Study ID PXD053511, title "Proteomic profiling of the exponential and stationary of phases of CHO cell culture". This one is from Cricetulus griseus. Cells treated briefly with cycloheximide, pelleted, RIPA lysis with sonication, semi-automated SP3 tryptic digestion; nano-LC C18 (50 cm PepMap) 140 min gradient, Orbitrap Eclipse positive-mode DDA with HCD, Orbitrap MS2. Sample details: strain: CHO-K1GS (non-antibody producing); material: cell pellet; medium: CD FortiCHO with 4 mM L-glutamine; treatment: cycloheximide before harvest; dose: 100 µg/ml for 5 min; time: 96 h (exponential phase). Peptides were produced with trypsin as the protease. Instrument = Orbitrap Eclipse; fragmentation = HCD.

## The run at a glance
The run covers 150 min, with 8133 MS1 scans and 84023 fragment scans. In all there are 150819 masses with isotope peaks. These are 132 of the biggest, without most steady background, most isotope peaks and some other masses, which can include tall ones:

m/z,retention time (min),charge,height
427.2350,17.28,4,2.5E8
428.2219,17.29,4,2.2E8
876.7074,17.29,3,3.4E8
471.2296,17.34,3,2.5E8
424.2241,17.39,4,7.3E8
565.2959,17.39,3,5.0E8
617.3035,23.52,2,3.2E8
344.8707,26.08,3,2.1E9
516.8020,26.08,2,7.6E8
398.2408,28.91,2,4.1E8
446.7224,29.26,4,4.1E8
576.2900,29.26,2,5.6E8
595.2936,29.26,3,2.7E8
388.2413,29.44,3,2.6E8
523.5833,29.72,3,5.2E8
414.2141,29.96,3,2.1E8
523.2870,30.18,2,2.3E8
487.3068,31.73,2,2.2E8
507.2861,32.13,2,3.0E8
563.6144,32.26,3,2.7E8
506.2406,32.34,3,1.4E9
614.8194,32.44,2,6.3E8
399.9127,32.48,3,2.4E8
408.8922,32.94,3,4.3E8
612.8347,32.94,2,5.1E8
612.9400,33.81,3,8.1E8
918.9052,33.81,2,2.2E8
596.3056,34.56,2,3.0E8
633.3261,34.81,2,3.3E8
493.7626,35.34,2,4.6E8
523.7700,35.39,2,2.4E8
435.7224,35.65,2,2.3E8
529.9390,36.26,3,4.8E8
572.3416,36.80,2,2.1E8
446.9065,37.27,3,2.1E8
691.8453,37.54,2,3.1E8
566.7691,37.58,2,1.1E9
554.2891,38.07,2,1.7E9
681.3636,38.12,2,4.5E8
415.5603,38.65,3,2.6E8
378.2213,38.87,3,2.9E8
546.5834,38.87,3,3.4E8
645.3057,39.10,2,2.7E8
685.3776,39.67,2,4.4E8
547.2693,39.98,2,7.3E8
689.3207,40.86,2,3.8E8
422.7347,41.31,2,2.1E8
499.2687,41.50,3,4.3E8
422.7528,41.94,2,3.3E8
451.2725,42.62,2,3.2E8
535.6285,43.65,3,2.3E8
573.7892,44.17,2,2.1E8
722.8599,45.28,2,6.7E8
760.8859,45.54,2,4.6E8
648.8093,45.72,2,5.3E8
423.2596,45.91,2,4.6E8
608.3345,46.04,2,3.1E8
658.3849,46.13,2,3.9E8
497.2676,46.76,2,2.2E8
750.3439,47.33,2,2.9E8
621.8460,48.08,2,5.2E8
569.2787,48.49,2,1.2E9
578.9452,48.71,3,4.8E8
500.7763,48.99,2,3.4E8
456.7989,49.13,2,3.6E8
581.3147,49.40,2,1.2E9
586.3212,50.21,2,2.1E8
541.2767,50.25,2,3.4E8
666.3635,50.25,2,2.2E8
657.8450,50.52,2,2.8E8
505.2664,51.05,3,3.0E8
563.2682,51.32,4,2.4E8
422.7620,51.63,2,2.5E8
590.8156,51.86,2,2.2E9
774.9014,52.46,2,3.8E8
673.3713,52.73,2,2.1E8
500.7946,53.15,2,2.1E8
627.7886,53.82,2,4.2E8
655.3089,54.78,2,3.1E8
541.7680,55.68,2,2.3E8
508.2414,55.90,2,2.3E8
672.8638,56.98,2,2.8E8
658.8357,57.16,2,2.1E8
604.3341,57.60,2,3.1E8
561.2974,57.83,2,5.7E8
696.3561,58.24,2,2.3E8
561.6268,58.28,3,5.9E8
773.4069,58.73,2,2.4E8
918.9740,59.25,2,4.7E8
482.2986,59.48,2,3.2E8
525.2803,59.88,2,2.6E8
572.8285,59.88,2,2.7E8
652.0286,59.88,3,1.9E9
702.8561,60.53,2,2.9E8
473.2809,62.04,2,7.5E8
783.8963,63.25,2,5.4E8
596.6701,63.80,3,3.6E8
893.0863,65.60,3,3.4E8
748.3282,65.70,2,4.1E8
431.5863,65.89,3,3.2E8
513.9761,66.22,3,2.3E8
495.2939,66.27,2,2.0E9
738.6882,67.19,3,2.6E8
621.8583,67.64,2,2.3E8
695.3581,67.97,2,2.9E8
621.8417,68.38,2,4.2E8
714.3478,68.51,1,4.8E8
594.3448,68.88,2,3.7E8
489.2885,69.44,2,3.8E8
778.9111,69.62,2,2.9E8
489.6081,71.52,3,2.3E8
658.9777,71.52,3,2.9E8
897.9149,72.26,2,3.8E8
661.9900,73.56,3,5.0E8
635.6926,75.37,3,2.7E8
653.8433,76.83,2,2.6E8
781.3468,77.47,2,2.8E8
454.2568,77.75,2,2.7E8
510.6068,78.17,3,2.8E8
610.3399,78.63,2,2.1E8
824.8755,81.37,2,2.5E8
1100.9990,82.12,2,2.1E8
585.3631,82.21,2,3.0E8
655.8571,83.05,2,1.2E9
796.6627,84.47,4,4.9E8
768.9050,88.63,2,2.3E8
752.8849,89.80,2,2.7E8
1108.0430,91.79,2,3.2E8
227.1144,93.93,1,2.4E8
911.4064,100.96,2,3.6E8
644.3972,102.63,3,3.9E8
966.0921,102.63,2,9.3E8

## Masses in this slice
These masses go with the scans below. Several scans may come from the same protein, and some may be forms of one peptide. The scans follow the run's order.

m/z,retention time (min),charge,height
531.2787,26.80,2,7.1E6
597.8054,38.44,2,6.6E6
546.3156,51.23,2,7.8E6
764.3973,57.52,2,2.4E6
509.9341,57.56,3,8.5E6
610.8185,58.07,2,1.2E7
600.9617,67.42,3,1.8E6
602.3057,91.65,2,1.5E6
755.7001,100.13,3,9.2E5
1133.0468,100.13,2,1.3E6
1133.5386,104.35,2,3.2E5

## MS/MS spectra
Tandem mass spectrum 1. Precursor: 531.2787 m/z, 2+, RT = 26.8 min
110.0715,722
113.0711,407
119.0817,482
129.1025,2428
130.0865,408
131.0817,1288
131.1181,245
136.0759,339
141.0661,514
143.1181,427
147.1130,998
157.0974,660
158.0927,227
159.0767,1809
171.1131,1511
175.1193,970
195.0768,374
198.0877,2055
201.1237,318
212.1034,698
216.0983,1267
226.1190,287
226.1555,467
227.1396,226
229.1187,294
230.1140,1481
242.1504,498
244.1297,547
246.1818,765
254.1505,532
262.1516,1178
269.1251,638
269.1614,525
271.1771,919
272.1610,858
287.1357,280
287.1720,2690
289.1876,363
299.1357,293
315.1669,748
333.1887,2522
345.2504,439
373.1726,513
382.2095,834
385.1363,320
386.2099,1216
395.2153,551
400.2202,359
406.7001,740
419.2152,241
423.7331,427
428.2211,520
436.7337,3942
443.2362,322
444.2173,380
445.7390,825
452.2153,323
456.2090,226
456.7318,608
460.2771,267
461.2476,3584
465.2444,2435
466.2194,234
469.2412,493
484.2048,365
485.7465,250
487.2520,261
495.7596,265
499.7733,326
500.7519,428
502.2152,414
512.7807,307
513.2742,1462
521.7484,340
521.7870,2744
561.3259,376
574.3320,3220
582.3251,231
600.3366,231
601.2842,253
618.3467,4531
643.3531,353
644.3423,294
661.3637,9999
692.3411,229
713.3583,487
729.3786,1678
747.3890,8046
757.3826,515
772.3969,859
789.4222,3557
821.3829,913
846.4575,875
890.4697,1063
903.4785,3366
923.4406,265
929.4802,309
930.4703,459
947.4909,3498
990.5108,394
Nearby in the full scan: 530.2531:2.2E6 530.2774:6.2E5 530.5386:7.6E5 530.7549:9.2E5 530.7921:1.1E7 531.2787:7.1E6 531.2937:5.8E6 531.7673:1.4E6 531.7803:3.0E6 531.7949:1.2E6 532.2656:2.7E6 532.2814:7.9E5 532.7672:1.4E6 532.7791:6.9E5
Ions assigned: y(1) 147.1130 | y(2) 246.1818 | y(3) 345.2504 | y(4) 460.2771 | y(5) 561.3259 | y(6) 618.3467 | y(7) 747.3890 | y(8) 846.4575 | y(8)++ 423.7331 | y(9) 903.4785 | y(10) 990.5108 | y(10)++ 495.7596 | b(2) 159.0767 | b(3) 216.0983 | b(4) 315.1669 | y(1)-H2O 129.1025 | y(1)-NH3 130.0865 | y(5)-H2O++ 272.1610 | y(6)-H2O 600.3366 | y(7)-H2O 729.3786 | y(9)-H2O++ 443.2362 | b(2)-H2O 141.0661 | b(3)-H2O 198.0877 | a(2) 131.0817 | a(4) 287.1720 | internal-SGV-H2O 226.1190 | internal-SGV 244.1297 | internal-SGVE 373.1726
Top hit: ASGVEGTDVVK
Assignment confidence: 99%
Could also be: none found
Likely co-fragmented peptide: LGTQSLQASR [z=2] - b(2) 171.1131 | y(1) 175.1193 | y(2) 262.1516 | y(3) 333.1887 | b(4) 400.2202 | y(4) 461.2476 | b(5) 487.2520 | y(5) 574.3320 | y(6) 661.3637 | y(7) 789.4222 | y(8) 890.4697 | y(9) 947.4909

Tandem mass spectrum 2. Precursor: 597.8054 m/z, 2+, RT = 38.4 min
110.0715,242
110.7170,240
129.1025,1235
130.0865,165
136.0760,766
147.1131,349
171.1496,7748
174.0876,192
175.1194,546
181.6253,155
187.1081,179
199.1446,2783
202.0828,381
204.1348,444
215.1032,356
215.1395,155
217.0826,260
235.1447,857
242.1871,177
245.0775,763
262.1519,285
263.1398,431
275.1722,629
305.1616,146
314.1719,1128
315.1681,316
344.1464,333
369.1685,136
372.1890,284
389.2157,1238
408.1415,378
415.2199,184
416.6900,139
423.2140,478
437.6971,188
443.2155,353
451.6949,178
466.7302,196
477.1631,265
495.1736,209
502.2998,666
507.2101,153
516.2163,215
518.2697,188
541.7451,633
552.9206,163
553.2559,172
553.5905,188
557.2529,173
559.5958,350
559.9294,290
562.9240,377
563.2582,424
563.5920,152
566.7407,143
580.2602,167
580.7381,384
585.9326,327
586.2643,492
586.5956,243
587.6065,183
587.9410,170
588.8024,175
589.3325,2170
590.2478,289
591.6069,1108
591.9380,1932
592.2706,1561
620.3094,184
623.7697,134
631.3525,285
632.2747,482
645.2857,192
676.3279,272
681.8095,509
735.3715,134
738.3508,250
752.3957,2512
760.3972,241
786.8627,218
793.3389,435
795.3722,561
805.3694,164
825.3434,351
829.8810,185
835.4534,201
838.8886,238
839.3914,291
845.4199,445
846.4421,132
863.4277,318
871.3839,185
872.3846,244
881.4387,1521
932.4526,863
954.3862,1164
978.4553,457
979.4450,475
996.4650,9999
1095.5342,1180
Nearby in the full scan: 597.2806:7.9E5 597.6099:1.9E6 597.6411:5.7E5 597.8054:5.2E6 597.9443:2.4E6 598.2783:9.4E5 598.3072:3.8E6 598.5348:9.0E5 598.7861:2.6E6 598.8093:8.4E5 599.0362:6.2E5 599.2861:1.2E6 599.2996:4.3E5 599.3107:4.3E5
Ions assigned: y(1) 147.1131 | y(2) 204.1348 | y(3) 275.1722 | y(4) 389.2157 | y(5) 502.2998 | y(6) 589.3325 | y(7) 752.3957 | y(8) 881.4387 | y(9) 996.4650 | y(10) 1095.5342 | b(2) 199.1446 | b(3) 314.1719 | b(4) 443.2155 | y(1)-H2O 129.1025 | y(1)-NH3 130.0865 | y(2)-NH3 187.1081 | y(4)-NH3 372.1890 | y(7)-NH3 735.3715 | y(8)-H2O 863.4277 | y(9)-H2O 978.4553 | y(9)-NH3 979.4450 | a(2) 171.1496 | a(4) 415.2199 | p-H2O++ 588.8024 | internal-VD 215.1032 | internal-DE-CO 217.0826 | internal-DE 245.0775 | internal-SLN 315.1681 | internal-VDE 344.1464 | internal-DEY 408.1415 | internal-DEYS 495.1736 | internal-VDEY 507.2101 | imm Y 136.0760
Top hit: VVDEYSLNAGK
Assignment confidence: 99%
Could also be: none found

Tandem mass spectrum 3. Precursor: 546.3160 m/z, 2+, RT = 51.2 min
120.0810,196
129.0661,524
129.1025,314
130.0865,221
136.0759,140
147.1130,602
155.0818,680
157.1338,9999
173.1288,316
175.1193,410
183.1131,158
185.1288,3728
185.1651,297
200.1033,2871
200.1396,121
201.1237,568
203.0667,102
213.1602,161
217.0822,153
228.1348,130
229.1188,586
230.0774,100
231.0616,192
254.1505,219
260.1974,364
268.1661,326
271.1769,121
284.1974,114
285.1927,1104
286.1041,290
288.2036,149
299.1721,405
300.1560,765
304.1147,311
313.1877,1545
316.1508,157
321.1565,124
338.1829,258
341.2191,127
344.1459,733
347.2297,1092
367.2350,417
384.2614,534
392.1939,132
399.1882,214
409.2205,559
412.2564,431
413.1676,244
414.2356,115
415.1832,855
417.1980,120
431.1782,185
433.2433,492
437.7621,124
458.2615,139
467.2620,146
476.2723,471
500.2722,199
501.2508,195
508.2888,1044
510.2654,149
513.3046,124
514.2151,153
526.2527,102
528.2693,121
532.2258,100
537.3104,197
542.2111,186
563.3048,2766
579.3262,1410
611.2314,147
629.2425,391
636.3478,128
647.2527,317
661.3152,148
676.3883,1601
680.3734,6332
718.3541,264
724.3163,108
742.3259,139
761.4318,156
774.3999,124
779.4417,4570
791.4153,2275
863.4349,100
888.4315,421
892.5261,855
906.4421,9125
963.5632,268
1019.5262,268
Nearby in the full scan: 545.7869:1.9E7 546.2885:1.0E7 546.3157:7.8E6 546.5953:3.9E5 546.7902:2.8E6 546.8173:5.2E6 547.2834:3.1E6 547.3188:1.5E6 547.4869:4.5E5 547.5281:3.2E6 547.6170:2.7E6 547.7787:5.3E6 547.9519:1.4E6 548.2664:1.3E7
Ions assigned: y(1) 175.1193 | y(2) 338.1829 | y(3) 409.2205 | y(4) 508.2888 | y(5) 579.3262 | y(6) 680.3734 | y(7) 779.4417 | y(8) 892.5261 | y(9) 963.5632 | b(2) 129.0661 | b(3) 200.1033 | b(4) 313.1877 | b(5) 412.2564 | b(6) 513.3046 | y(2)-NH3 321.1565 | y(3)-NH3 392.1939 | y(7)-H2O 761.4318 | y(8)-H2O++ 437.7621 | a(4) 285.1927 | a(5) 384.2614 | p-H2O++ 537.3104 | internal-ALV 284.1974 | imm Y 136.0759
Top hit: GAALVTAVAYR
Assignment confidence: 99%
Could also be: none found
Likely co-fragmented peptide: ALDDISESIK [z=2] - y(1) 147.1130 | b(2) 185.1288 | y(2) 260.1974 | b(3) 300.1560 | y(3) 347.2297 | b(4) 415.1832 | y(4) 476.2723 | b(5) 528.2693 | y(5) 563.3048 | y(6) 676.3883 | y(7) 791.4153 | y(8) 906.4421 | y(9) 1019.5262

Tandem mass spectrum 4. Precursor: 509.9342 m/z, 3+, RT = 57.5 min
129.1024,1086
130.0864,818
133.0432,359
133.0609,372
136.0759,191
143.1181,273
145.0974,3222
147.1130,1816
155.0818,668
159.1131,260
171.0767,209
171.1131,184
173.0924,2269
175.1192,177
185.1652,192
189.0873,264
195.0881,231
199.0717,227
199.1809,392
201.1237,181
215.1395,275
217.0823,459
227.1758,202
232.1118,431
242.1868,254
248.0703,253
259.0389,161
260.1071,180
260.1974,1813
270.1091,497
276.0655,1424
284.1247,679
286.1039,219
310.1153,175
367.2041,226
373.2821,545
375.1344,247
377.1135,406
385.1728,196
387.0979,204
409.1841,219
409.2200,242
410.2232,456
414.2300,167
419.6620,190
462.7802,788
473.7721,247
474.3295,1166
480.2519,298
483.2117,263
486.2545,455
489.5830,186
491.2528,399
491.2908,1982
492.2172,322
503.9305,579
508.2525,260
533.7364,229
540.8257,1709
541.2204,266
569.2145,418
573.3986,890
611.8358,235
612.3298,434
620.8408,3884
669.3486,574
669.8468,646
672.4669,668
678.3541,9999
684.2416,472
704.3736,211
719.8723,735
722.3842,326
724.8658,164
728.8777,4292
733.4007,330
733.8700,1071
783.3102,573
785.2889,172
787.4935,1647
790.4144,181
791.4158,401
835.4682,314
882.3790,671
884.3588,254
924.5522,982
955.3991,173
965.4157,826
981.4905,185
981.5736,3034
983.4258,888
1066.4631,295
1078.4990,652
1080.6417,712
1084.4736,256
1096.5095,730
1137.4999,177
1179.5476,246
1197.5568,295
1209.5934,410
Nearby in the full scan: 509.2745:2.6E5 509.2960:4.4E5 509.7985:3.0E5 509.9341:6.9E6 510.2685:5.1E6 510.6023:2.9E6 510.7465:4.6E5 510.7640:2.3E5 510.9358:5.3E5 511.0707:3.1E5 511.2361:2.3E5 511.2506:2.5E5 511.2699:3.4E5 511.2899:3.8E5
Ions assigned: y(1) 147.1130 | y(2) 260.1974 | y(3) 373.2821 | y(4) 474.3295 | y(5) 573.3986 | y(6) 672.4669 | y(7) 787.4935 | y(8) 924.5522 | y(8)++ 462.7802 | y(9) 981.5736 | y(9)++ 491.2908 | y(10) 1080.6417 | y(10)++ 540.8257 | y(11)++ 620.8408 | y(11)+++ 414.2300 | y(12)++ 678.3541 | y(13)++ 728.8777 | y(13)+++ 486.2545 | b(2) 173.0924 | b(9) 955.3991 | y(1)-H2O 129.1024 | y(1)-NH3 130.0864 | y(2)-H2O 242.1868 | y(11)-H2O++ 611.8358 | y(11)-NH3++ 612.3298 | y(12)-H2O++ 669.3486 | y(12)-NH3++ 669.8468 | y(13)-H2O++ 719.8723 | b(2)-H2O 155.0818 | b(3)-H2O 270.1091 | b(8)-H2O++ 419.6620 | b(11)-H2O 1137.4999 | a(2) 145.0974 | p-H2O+++ 503.9305 | internal-TD-CO 189.0873 | internal-GH 195.0881 | internal-TD-H2O 199.0717 | internal-LL-CO 199.1809 | internal-VT 201.1237 | internal-TL 215.1395 | internal-TD 217.0823 | internal-LL 227.1758 | internal-C[Carbamidomethyl]V-CO 232.1118 | internal-DC[Carbamidomethyl]-CO 248.0703 | internal-C[Carbamidomethyl]V 260.1071 | internal-DC[Carbamidomethyl] 276.0655 | internal-GHD 310.1153 | internal-DC[Carbamidomethyl]V 375.1344 | internal-TDC[Carbamidomethyl] 377.1135 | internal-VGHD 409.1841 | imm C(cam) 133.0432
Top hit: ATDC[Carbamidomethyl]VGHDVVTLLK
Assignment confidence: 99%
Could also be: none found

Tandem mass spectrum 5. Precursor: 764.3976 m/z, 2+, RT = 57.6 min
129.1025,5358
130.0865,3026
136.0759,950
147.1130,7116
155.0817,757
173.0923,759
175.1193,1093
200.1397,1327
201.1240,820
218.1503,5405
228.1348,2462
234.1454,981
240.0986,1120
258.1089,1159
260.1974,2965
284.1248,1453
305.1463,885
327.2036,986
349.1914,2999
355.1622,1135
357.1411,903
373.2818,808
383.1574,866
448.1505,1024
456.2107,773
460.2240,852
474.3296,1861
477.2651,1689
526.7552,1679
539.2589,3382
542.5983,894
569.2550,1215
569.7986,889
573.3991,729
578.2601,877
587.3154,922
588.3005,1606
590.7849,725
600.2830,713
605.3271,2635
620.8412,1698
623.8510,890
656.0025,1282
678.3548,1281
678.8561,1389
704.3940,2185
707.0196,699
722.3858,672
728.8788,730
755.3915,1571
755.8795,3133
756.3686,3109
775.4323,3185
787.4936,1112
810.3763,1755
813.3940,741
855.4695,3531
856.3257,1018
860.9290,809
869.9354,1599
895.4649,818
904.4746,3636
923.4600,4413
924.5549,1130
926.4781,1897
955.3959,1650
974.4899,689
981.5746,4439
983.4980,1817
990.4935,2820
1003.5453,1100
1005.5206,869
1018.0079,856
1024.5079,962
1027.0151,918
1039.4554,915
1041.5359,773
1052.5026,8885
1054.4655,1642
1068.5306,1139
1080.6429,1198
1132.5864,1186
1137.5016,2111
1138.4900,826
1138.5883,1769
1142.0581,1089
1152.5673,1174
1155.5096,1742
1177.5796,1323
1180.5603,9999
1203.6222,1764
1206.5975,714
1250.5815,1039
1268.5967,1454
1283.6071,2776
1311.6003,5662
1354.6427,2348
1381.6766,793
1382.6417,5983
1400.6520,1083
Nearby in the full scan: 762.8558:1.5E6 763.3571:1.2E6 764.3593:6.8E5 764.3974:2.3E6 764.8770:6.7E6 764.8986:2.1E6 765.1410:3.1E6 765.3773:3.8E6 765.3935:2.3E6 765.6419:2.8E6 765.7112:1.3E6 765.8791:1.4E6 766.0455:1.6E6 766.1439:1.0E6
Same neutral mass as scan 4, in a different charge state and at about the same time. The peaks in common include that scan's y(5), y(7), y(8), y(9), y(10), y(11)++, y(12)++ and y(13)++.
Ions assigned: y(1) 147.1130 | y(2) 260.1974 | y(3) 373.2818 | y(4) 474.3296 | y(5) 573.3991 | y(7) 787.4936 | y(8) 924.5549 | y(9) 981.5746 | y(10) 1080.6429 | y(11)++ 620.8412 | y(12)++ 678.3548 | y(13)++ 728.8788 | b(2) 173.0923 | b(4) 448.1505 | b(8) 856.3257 | b(9) 955.3959 | b(10) 1054.4655 | b(11) 1155.5096 | b(11)++ 578.2601 | b(12) 1268.5967 | b(13) 1381.6766 | y(1)-H2O 129.1025 | y(1)-NH3 130.0865 | b(2)-H2O 155.0817 | b(11)-H2O 1137.5016 | b(11)-H2O++ 569.2550 | b(12)-H2O 1250.5815 | p-H2O++ 755.3915 | p-NH3++ 755.8795 | y(12)++ isotope 678.8561
Top hit: ATDC[Carbamidomethyl]VGHDVVTLLK
Assignment confidence: 99%
Could also be: none found

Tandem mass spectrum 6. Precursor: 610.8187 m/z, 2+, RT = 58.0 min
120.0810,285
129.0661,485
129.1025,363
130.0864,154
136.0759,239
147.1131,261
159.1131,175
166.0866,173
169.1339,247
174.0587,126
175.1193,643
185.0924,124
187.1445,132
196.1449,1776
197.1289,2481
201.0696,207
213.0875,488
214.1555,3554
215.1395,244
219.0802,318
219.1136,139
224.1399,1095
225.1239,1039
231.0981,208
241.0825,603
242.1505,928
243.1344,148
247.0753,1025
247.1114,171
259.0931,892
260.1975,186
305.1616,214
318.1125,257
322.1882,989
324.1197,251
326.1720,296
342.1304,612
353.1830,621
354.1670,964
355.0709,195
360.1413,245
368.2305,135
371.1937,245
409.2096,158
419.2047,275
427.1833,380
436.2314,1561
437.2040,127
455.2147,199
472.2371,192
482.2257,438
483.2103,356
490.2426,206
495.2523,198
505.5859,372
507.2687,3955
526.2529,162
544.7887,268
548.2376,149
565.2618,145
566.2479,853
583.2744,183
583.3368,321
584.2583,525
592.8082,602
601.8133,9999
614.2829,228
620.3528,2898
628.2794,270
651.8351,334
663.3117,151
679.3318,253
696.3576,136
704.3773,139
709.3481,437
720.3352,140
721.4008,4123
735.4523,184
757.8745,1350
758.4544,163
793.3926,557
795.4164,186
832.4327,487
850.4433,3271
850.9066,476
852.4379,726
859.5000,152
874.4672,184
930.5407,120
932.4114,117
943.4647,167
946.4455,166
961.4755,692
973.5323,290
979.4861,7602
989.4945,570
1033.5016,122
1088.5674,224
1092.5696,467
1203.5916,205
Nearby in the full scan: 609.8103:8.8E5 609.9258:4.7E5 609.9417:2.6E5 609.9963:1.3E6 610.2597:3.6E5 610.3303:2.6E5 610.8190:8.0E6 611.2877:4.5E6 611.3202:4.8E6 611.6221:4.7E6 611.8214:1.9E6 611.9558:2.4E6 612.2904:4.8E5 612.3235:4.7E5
Ions assigned: y(1) 175.1193 | y(2) 322.1882 | y(3) 436.2314 | y(4) 507.2687 | y(5) 620.3528 | y(6) 721.4008 | y(7) 850.4433 | y(8) 979.4861 | y(8)++ 490.2426 | y(9) 1092.5696 | b(2) 242.1505 | b(3) 371.1937 | y(2)-NH3 305.1616 | y(3)-NH3 419.2047 | y(6)-NH3 704.3773 | y(7)-H2O 832.4327 | y(8)-H2O 961.4755 | b(2)-H2O 224.1399 | b(2)-NH3 225.1239 | b(3)-H2O 353.1830 | b(3)-NH3 354.1670 | b(4)-H2O 482.2257 | b(4)-NH3 483.2103 | b(5)-H2O 583.2744 | b(5)-NH3 584.2583 | b(6)-H2O 696.3576 | a(2) 214.1555 | p-H2O++ 601.8133 | internal-TL-CO 187.1445 | internal-TL-H2O 197.1289 | internal-ET-H2O 213.0875 | internal-TL 215.1395 | internal-ET 231.0981 | internal-EE-H2O 241.0825 | internal-IE 243.1344 | internal-EE 259.0931 | internal-EET-H2O 342.1304 | internal-EET 360.1413 | imm F 120.0810
Top hit: QIEETLANFR
Assignment confidence: 99%
Could also be: none found
Likely co-fragmented peptide: MDAPDVDVHGPDWHLK [z=3] - y(1) 147.1131 | b(2) 247.0753 | y(2) 260.1975 | b(3) 318.1125 | y(4) 583.3368 | y(6) 795.4164 | y(7) 852.4379 | y(8) 989.4945 | y(9) 1088.5674 | y(10) 1203.5916

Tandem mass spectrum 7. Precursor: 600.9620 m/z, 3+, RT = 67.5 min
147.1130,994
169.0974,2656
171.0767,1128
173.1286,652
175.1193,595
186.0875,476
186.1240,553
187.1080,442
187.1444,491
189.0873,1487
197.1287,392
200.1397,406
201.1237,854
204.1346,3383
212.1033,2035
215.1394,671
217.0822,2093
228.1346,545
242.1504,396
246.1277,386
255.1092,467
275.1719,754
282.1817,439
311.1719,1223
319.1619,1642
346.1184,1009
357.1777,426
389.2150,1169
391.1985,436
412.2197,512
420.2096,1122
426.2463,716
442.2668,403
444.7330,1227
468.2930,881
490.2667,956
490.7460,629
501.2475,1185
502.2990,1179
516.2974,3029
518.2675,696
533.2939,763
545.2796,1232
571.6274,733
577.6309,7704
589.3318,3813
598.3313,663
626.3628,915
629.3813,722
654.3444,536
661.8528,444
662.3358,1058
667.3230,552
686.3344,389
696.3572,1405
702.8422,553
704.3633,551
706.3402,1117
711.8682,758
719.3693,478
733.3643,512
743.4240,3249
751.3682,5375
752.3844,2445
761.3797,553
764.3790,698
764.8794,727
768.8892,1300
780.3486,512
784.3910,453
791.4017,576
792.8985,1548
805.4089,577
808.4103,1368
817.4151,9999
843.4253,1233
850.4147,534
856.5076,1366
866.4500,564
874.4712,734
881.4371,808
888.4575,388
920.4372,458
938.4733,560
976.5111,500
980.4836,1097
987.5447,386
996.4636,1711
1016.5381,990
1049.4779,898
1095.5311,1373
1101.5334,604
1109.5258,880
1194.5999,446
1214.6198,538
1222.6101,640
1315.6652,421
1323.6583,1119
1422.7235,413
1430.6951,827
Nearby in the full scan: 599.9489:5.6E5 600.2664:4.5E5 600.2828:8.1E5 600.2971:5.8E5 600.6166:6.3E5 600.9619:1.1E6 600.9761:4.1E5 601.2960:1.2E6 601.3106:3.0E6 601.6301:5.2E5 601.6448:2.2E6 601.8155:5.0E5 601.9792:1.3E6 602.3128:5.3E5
Relative to scan 2, this peptide measures about 606.27 Da heavier. The peaks in common include that scan's y(2), y(3), y(4), y(5), y(6), y(8), y(9) and y(10). Shifted by that mass: that scan's b(2) to 805.4089 (b(7) here), b(3) to 920.4372 (b(8) here), b(4) to 1049.4779 (b(9) here).
Ions assigned: y(1) 147.1130 | y(2) 204.1346 | y(3) 275.1719 | y(4) 389.2150 | y(5) 502.2990 | y(6) 589.3318 | y(8) 881.4371 | y(9) 996.4636 | y(10) 1095.5311 | y(11) 1194.5999 | y(12)++ 661.8528 | y(13)++ 719.3693 | y(14)++ 792.8985 | y(15)++ 850.4147 | b(2) 217.0822 | b(6) 706.3402 | b(7) 805.4089 | b(8) 920.4372 | b(9) 1049.4779 | y(2)-H2O 186.1240 | y(2)-NH3 187.1080 | y(14)-NH3++ 784.3910 | a(2) 189.0873 | internal-FDK 391.1985 | internal-DKVV 442.2668 | internal-FDKV 490.2667
Top hit: TDFDKVVDEYSLNAGK
Assignment confidence: 99%
Could also be: none found

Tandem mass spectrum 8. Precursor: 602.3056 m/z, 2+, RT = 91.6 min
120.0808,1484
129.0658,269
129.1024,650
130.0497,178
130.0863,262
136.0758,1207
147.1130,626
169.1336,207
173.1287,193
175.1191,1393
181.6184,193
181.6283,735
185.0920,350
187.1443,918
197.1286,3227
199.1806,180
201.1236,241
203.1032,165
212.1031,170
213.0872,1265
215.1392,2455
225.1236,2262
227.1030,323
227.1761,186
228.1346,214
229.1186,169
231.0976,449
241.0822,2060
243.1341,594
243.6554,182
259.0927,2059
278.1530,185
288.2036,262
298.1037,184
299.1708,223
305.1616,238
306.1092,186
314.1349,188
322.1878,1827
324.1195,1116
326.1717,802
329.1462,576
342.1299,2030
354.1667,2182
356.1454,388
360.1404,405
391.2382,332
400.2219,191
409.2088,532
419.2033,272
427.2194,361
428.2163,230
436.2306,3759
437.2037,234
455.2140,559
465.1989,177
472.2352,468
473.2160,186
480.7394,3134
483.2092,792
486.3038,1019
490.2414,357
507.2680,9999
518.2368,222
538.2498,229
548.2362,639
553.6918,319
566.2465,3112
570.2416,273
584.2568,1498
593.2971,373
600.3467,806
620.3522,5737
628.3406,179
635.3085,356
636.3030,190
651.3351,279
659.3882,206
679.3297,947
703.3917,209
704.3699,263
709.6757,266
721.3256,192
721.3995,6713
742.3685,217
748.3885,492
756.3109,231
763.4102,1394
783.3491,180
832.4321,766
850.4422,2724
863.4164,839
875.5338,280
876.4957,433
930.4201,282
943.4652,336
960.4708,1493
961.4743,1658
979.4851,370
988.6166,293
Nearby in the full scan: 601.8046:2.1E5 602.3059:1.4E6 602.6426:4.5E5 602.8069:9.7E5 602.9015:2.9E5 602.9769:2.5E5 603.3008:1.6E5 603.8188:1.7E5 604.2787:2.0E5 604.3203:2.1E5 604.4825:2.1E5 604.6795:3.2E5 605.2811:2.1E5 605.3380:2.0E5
Compared with scan 6, the neutral mass is about 17.03 Da lighter. Recurring here: that scan's y(2), y(3), y(4), y(5), y(6), y(7), y(8) and y(8)++. Moved by the same mass: that scan's b(2) to 225.1236, b(3) to 354.1667.
Ions assigned: y(1) 175.1191 | y(2) 322.1878 | y(3) 436.2306 | y(4) 507.2680 | y(5) 620.3522 | y(6) 721.3995 | y(7) 850.4422 | y(8) 979.4851 | y(8)++ 490.2414 | b(2) 225.1236 | b(3) 354.1667 | b(4) 483.2092 | b(5) 584.2568 | y(2)-NH3 305.1616 | y(3)-NH3 419.2033 | y(6)-H2O 703.3917 | y(6)-NH3 704.3699 | y(7)-H2O 832.4321 | y(8)-H2O 961.4743 | b(4)-H2O 465.1989 | b(5)-H2O 566.2465 | b(6)-H2O 679.3297 | a(2) 197.1286 | a(3) 326.1717 | p-H2O++ 593.2971 | internal-TL-CO 187.1443 | internal-ET-CO 203.1032 | internal-ET-H2O 213.0872 | internal-TL 215.1392 | internal-ET 231.0976 | internal-EE-H2O 241.0822 | internal-EE 259.0927 | internal-LAN 299.1708 | internal-EET-H2O 342.1299 | internal-EET 360.1404 | internal-TLAN 400.2219 | imm F 120.0808
Top hit: [Gln->pyro-Glu]-QIEETLANFR
Assignment confidence: 99%
Could also be: none found
Likely co-fragmented peptide: ELPDLEDLMK [z=2] - y(1) 147.1130 | b(2) 243.1341 | y(2) 278.1530 | y(3) 391.2382 | b(4) 455.2140 | y(5) 635.3085 | y(6) 748.3885 | y(7) 863.4164 | y(8) 960.4708

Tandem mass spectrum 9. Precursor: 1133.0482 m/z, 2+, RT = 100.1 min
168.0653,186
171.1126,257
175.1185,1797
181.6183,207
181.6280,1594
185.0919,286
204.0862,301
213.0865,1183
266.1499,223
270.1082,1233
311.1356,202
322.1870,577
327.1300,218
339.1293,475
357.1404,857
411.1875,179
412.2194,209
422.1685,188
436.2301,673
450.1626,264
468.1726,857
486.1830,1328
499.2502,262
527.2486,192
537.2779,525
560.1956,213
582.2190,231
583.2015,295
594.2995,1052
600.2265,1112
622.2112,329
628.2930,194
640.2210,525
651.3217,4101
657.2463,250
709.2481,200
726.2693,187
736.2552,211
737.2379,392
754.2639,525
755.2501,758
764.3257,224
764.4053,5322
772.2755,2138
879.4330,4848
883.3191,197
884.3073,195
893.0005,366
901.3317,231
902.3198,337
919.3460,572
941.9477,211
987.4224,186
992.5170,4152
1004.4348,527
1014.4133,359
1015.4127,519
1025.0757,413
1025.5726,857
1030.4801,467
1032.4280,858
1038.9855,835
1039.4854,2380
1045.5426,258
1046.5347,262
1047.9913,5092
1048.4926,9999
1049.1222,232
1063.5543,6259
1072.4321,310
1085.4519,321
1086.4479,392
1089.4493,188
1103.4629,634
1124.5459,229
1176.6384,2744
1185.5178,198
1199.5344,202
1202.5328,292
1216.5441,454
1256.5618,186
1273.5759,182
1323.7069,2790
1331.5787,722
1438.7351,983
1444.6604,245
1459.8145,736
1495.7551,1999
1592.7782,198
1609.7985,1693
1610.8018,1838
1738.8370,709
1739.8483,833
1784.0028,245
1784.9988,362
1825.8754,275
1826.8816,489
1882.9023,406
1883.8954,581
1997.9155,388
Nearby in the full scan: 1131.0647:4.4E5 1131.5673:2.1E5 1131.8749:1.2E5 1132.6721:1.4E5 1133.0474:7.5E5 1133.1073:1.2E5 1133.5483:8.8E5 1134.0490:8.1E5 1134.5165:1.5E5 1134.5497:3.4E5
Ions assigned: y(1) 175.1185 | y(2) 322.1870 | y(3) 436.2301 | y(4) 537.2779 | y(5) 594.2995 | y(6) 651.3217 | y(7) 764.4053 | y(8) 879.4330 | y(9) 992.5170 | y(10) 1063.5543 | y(11) 1176.6384 | y(12) 1323.7069 | y(13) 1438.7351 | y(14) 1495.7551 | y(15) 1609.7985 | y(16) 1738.8370 | y(17) 1825.8754 | y(18) 1882.9023 | y(18)++ 941.9477 | y(19) 1997.9155 | y(20)++ 1047.9913 | b(2) 171.1126 | b(6) 527.2486 | b(11) 1089.4493 | b(12) 1202.5328 | b(13) 1273.5759 | y(10)-H2O 1045.5426 | y(10)-NH3 1046.5347 | y(15)-NH3 1592.7782 | y(20)-H2O++ 1038.9855 | y(20)-NH3++ 1039.4854 | b(11)-NH3 1072.4321 | b(12)-NH3 1185.5178 | a(6) 499.2502 | internal-PD-CO 185.0919 | internal-PD 213.0865 | internal-PDG 270.1082 | internal-PDGS 357.1404 | internal-PDGSE 486.1830 | internal-PDGSEN 600.2265 | y(20)++ isotope 1048.4926 | y(15) isotope 1610.8018 | y(16) isotope 1739.8483 | y(17) isotope 1826.8816 | y(18) isotope 1883.8954
Top hit: GIPDGSENGDFLALDLGGTNFR
Assignment confidence: 99%
Could also be: none found

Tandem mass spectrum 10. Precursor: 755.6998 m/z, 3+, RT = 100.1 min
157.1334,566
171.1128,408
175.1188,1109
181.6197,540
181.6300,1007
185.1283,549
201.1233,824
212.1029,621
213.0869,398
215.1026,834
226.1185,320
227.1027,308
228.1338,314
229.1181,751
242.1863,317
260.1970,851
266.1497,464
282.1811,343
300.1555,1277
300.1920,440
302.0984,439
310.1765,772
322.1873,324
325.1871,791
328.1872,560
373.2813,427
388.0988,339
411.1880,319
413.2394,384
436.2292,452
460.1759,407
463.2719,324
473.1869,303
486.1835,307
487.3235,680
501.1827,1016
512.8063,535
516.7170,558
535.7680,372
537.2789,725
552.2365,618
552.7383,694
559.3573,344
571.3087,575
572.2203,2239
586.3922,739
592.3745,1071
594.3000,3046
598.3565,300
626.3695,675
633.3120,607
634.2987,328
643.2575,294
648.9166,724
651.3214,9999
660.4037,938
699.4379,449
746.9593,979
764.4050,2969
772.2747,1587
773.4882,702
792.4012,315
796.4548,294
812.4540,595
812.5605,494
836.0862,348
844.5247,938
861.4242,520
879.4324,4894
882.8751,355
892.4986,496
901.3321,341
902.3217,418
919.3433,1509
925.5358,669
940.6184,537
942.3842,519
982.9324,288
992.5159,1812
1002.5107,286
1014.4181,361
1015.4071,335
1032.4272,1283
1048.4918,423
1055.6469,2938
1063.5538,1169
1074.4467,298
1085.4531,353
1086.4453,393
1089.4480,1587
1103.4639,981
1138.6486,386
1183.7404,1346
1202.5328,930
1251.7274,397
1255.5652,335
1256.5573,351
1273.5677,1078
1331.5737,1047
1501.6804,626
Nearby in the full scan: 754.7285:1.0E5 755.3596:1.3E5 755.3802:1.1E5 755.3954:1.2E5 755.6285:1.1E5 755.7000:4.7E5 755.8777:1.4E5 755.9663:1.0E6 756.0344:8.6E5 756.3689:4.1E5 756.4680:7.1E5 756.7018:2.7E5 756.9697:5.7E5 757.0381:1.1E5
Same neutral mass as scan 9, in a different charge state and at about the same time. Recurring here: scan 9's y(3), y(4), y(5), y(6), y(7), y(8), y(9) and y(10).
Ions assigned: y(1) 175.1188 | y(2) 322.1873 | y(3) 436.2292 | y(4) 537.2789 | y(5) 594.3000 | y(6) 651.3214 | y(7) 764.4050 | y(8) 879.4324 | y(9) 992.5159 | y(10) 1063.5538 | b(2) 171.1128 | b(10) 942.3842 | b(11) 1089.4480 | b(12) 1202.5328 | b(13) 1273.5677 | b(15) 1501.6804 | y(6)-H2O 633.3120 | y(6)-NH3 634.2987 | y(8)-H2O 861.4242 | b(13)-H2O 1255.5652 | internal-LA-CO 157.1334 | internal-LA 185.1283 | internal-LD-CO 201.1233 | internal-PD 213.0869 | internal-LGG 228.1338 | internal-LD 229.1181 | internal-ALD 300.1555 | internal-LALD 413.2394 | internal-PDGSE 486.1835
Top hit: GIPDGSENGDFLALDLGGTNFR
Assignment confidence: 99%
Could also be: none found

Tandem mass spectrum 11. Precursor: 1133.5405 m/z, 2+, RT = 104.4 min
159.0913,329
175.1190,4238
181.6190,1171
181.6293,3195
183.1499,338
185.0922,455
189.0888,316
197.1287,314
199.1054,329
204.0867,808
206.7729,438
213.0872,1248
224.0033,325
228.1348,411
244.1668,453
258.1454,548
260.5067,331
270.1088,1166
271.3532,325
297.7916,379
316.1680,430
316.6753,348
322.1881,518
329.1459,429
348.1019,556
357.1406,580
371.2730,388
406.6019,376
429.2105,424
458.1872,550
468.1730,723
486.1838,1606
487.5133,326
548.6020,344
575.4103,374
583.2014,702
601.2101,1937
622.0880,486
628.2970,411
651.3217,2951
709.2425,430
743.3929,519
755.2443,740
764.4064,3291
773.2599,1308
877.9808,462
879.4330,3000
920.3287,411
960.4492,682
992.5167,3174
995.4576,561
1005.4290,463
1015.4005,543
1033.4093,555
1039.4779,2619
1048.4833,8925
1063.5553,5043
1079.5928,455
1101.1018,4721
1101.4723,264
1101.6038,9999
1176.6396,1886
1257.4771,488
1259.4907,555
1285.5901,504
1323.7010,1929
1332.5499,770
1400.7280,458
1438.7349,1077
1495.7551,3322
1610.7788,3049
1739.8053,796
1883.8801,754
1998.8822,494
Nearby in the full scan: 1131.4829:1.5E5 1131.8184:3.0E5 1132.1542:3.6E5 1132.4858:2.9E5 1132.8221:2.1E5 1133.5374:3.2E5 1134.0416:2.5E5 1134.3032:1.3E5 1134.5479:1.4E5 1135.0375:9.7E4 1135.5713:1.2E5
Relative to scan 9, this peptide measures about 0.98 Da heavier. Recurring here: that scan's y(7), y(8), y(9), y(10), y(11), y(12), y(13) and y(14). Shifted by that mass, divided by the ion's charge: that scan's y(15) to 1610.7788, y(18) to 1883.8801, y(20)++ to 1048.4833.
Ions assigned: y(1) 175.1190 | y(2) 322.1881 | y(6) 651.3217 | y(7) 764.4064 | y(8) 879.4330 | y(9) 992.5167 | y(10) 1063.5553 | y(11) 1176.6396 | y(12) 1323.7010 | y(13) 1438.7349 | y(14) 1495.7551 | y(15) 1610.7788 | y(18) 1883.8801 | y(20)++ 1048.4833 | y(20)-H2O++ 1039.4779 | internal-PD-CO 185.0922 | internal-PD 213.0872 | internal-LGG 228.1348 | internal-PDG 270.1088 | internal-PDGS 357.1406 | internal-PDGSE 486.1838 | internal-PDGSEN[Deamidated] 601.2101
Top hit: GIPDGSEN[Deamidated]GDFLALDLGGTNFR
Assignment confidence: 99%
Could also be: none found

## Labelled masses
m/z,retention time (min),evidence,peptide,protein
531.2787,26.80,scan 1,ASGVEGTDVVK,hexokinase (G3H6T5)
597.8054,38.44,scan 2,VVDEYSLNAGK,hexokinase (G3H6T5)
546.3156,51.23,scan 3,GAALVTAVAYR,hexokinase (G3H6T5)
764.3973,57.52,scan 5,ATDC[Carbamidomethyl]VGHDVVTLLK,hexokinase (G3H6T5)
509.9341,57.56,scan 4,ATDC[Carbamidomethyl]VGHDVVTLLK,hexokinase (G3H6T5)
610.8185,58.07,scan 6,QIEETLANFR,hexokinase (G3H6T5)
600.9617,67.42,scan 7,TDFDKVVDEYSLNAGK,hexokinase (G3H6T5)
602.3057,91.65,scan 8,[Gln->pyro-Glu]-QIEETLANFR,hexokinase (G3H6T5)
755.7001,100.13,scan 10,GIPDGSENGDFLALDLGGTNFR,hexokinase (G3H6T5)
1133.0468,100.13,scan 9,GIPDGSENGDFLALDLGGTNFR,hexokinase (G3H6T5)
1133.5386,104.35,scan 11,GIPDGSEN[Deamidated]GDFLALDLGGTNFR,hexokinase (G3H6T5)

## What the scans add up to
- Scans 1, 2, 3, 4, 5, 6, 7, 8, 9, 10 and 11: 7 peptides of hexokinase (I79_006054, G3H6T5). These scans cover residues 177-187, 452-462, 469-478, 518-539, 625-638 and 723-738 of its 917 residues.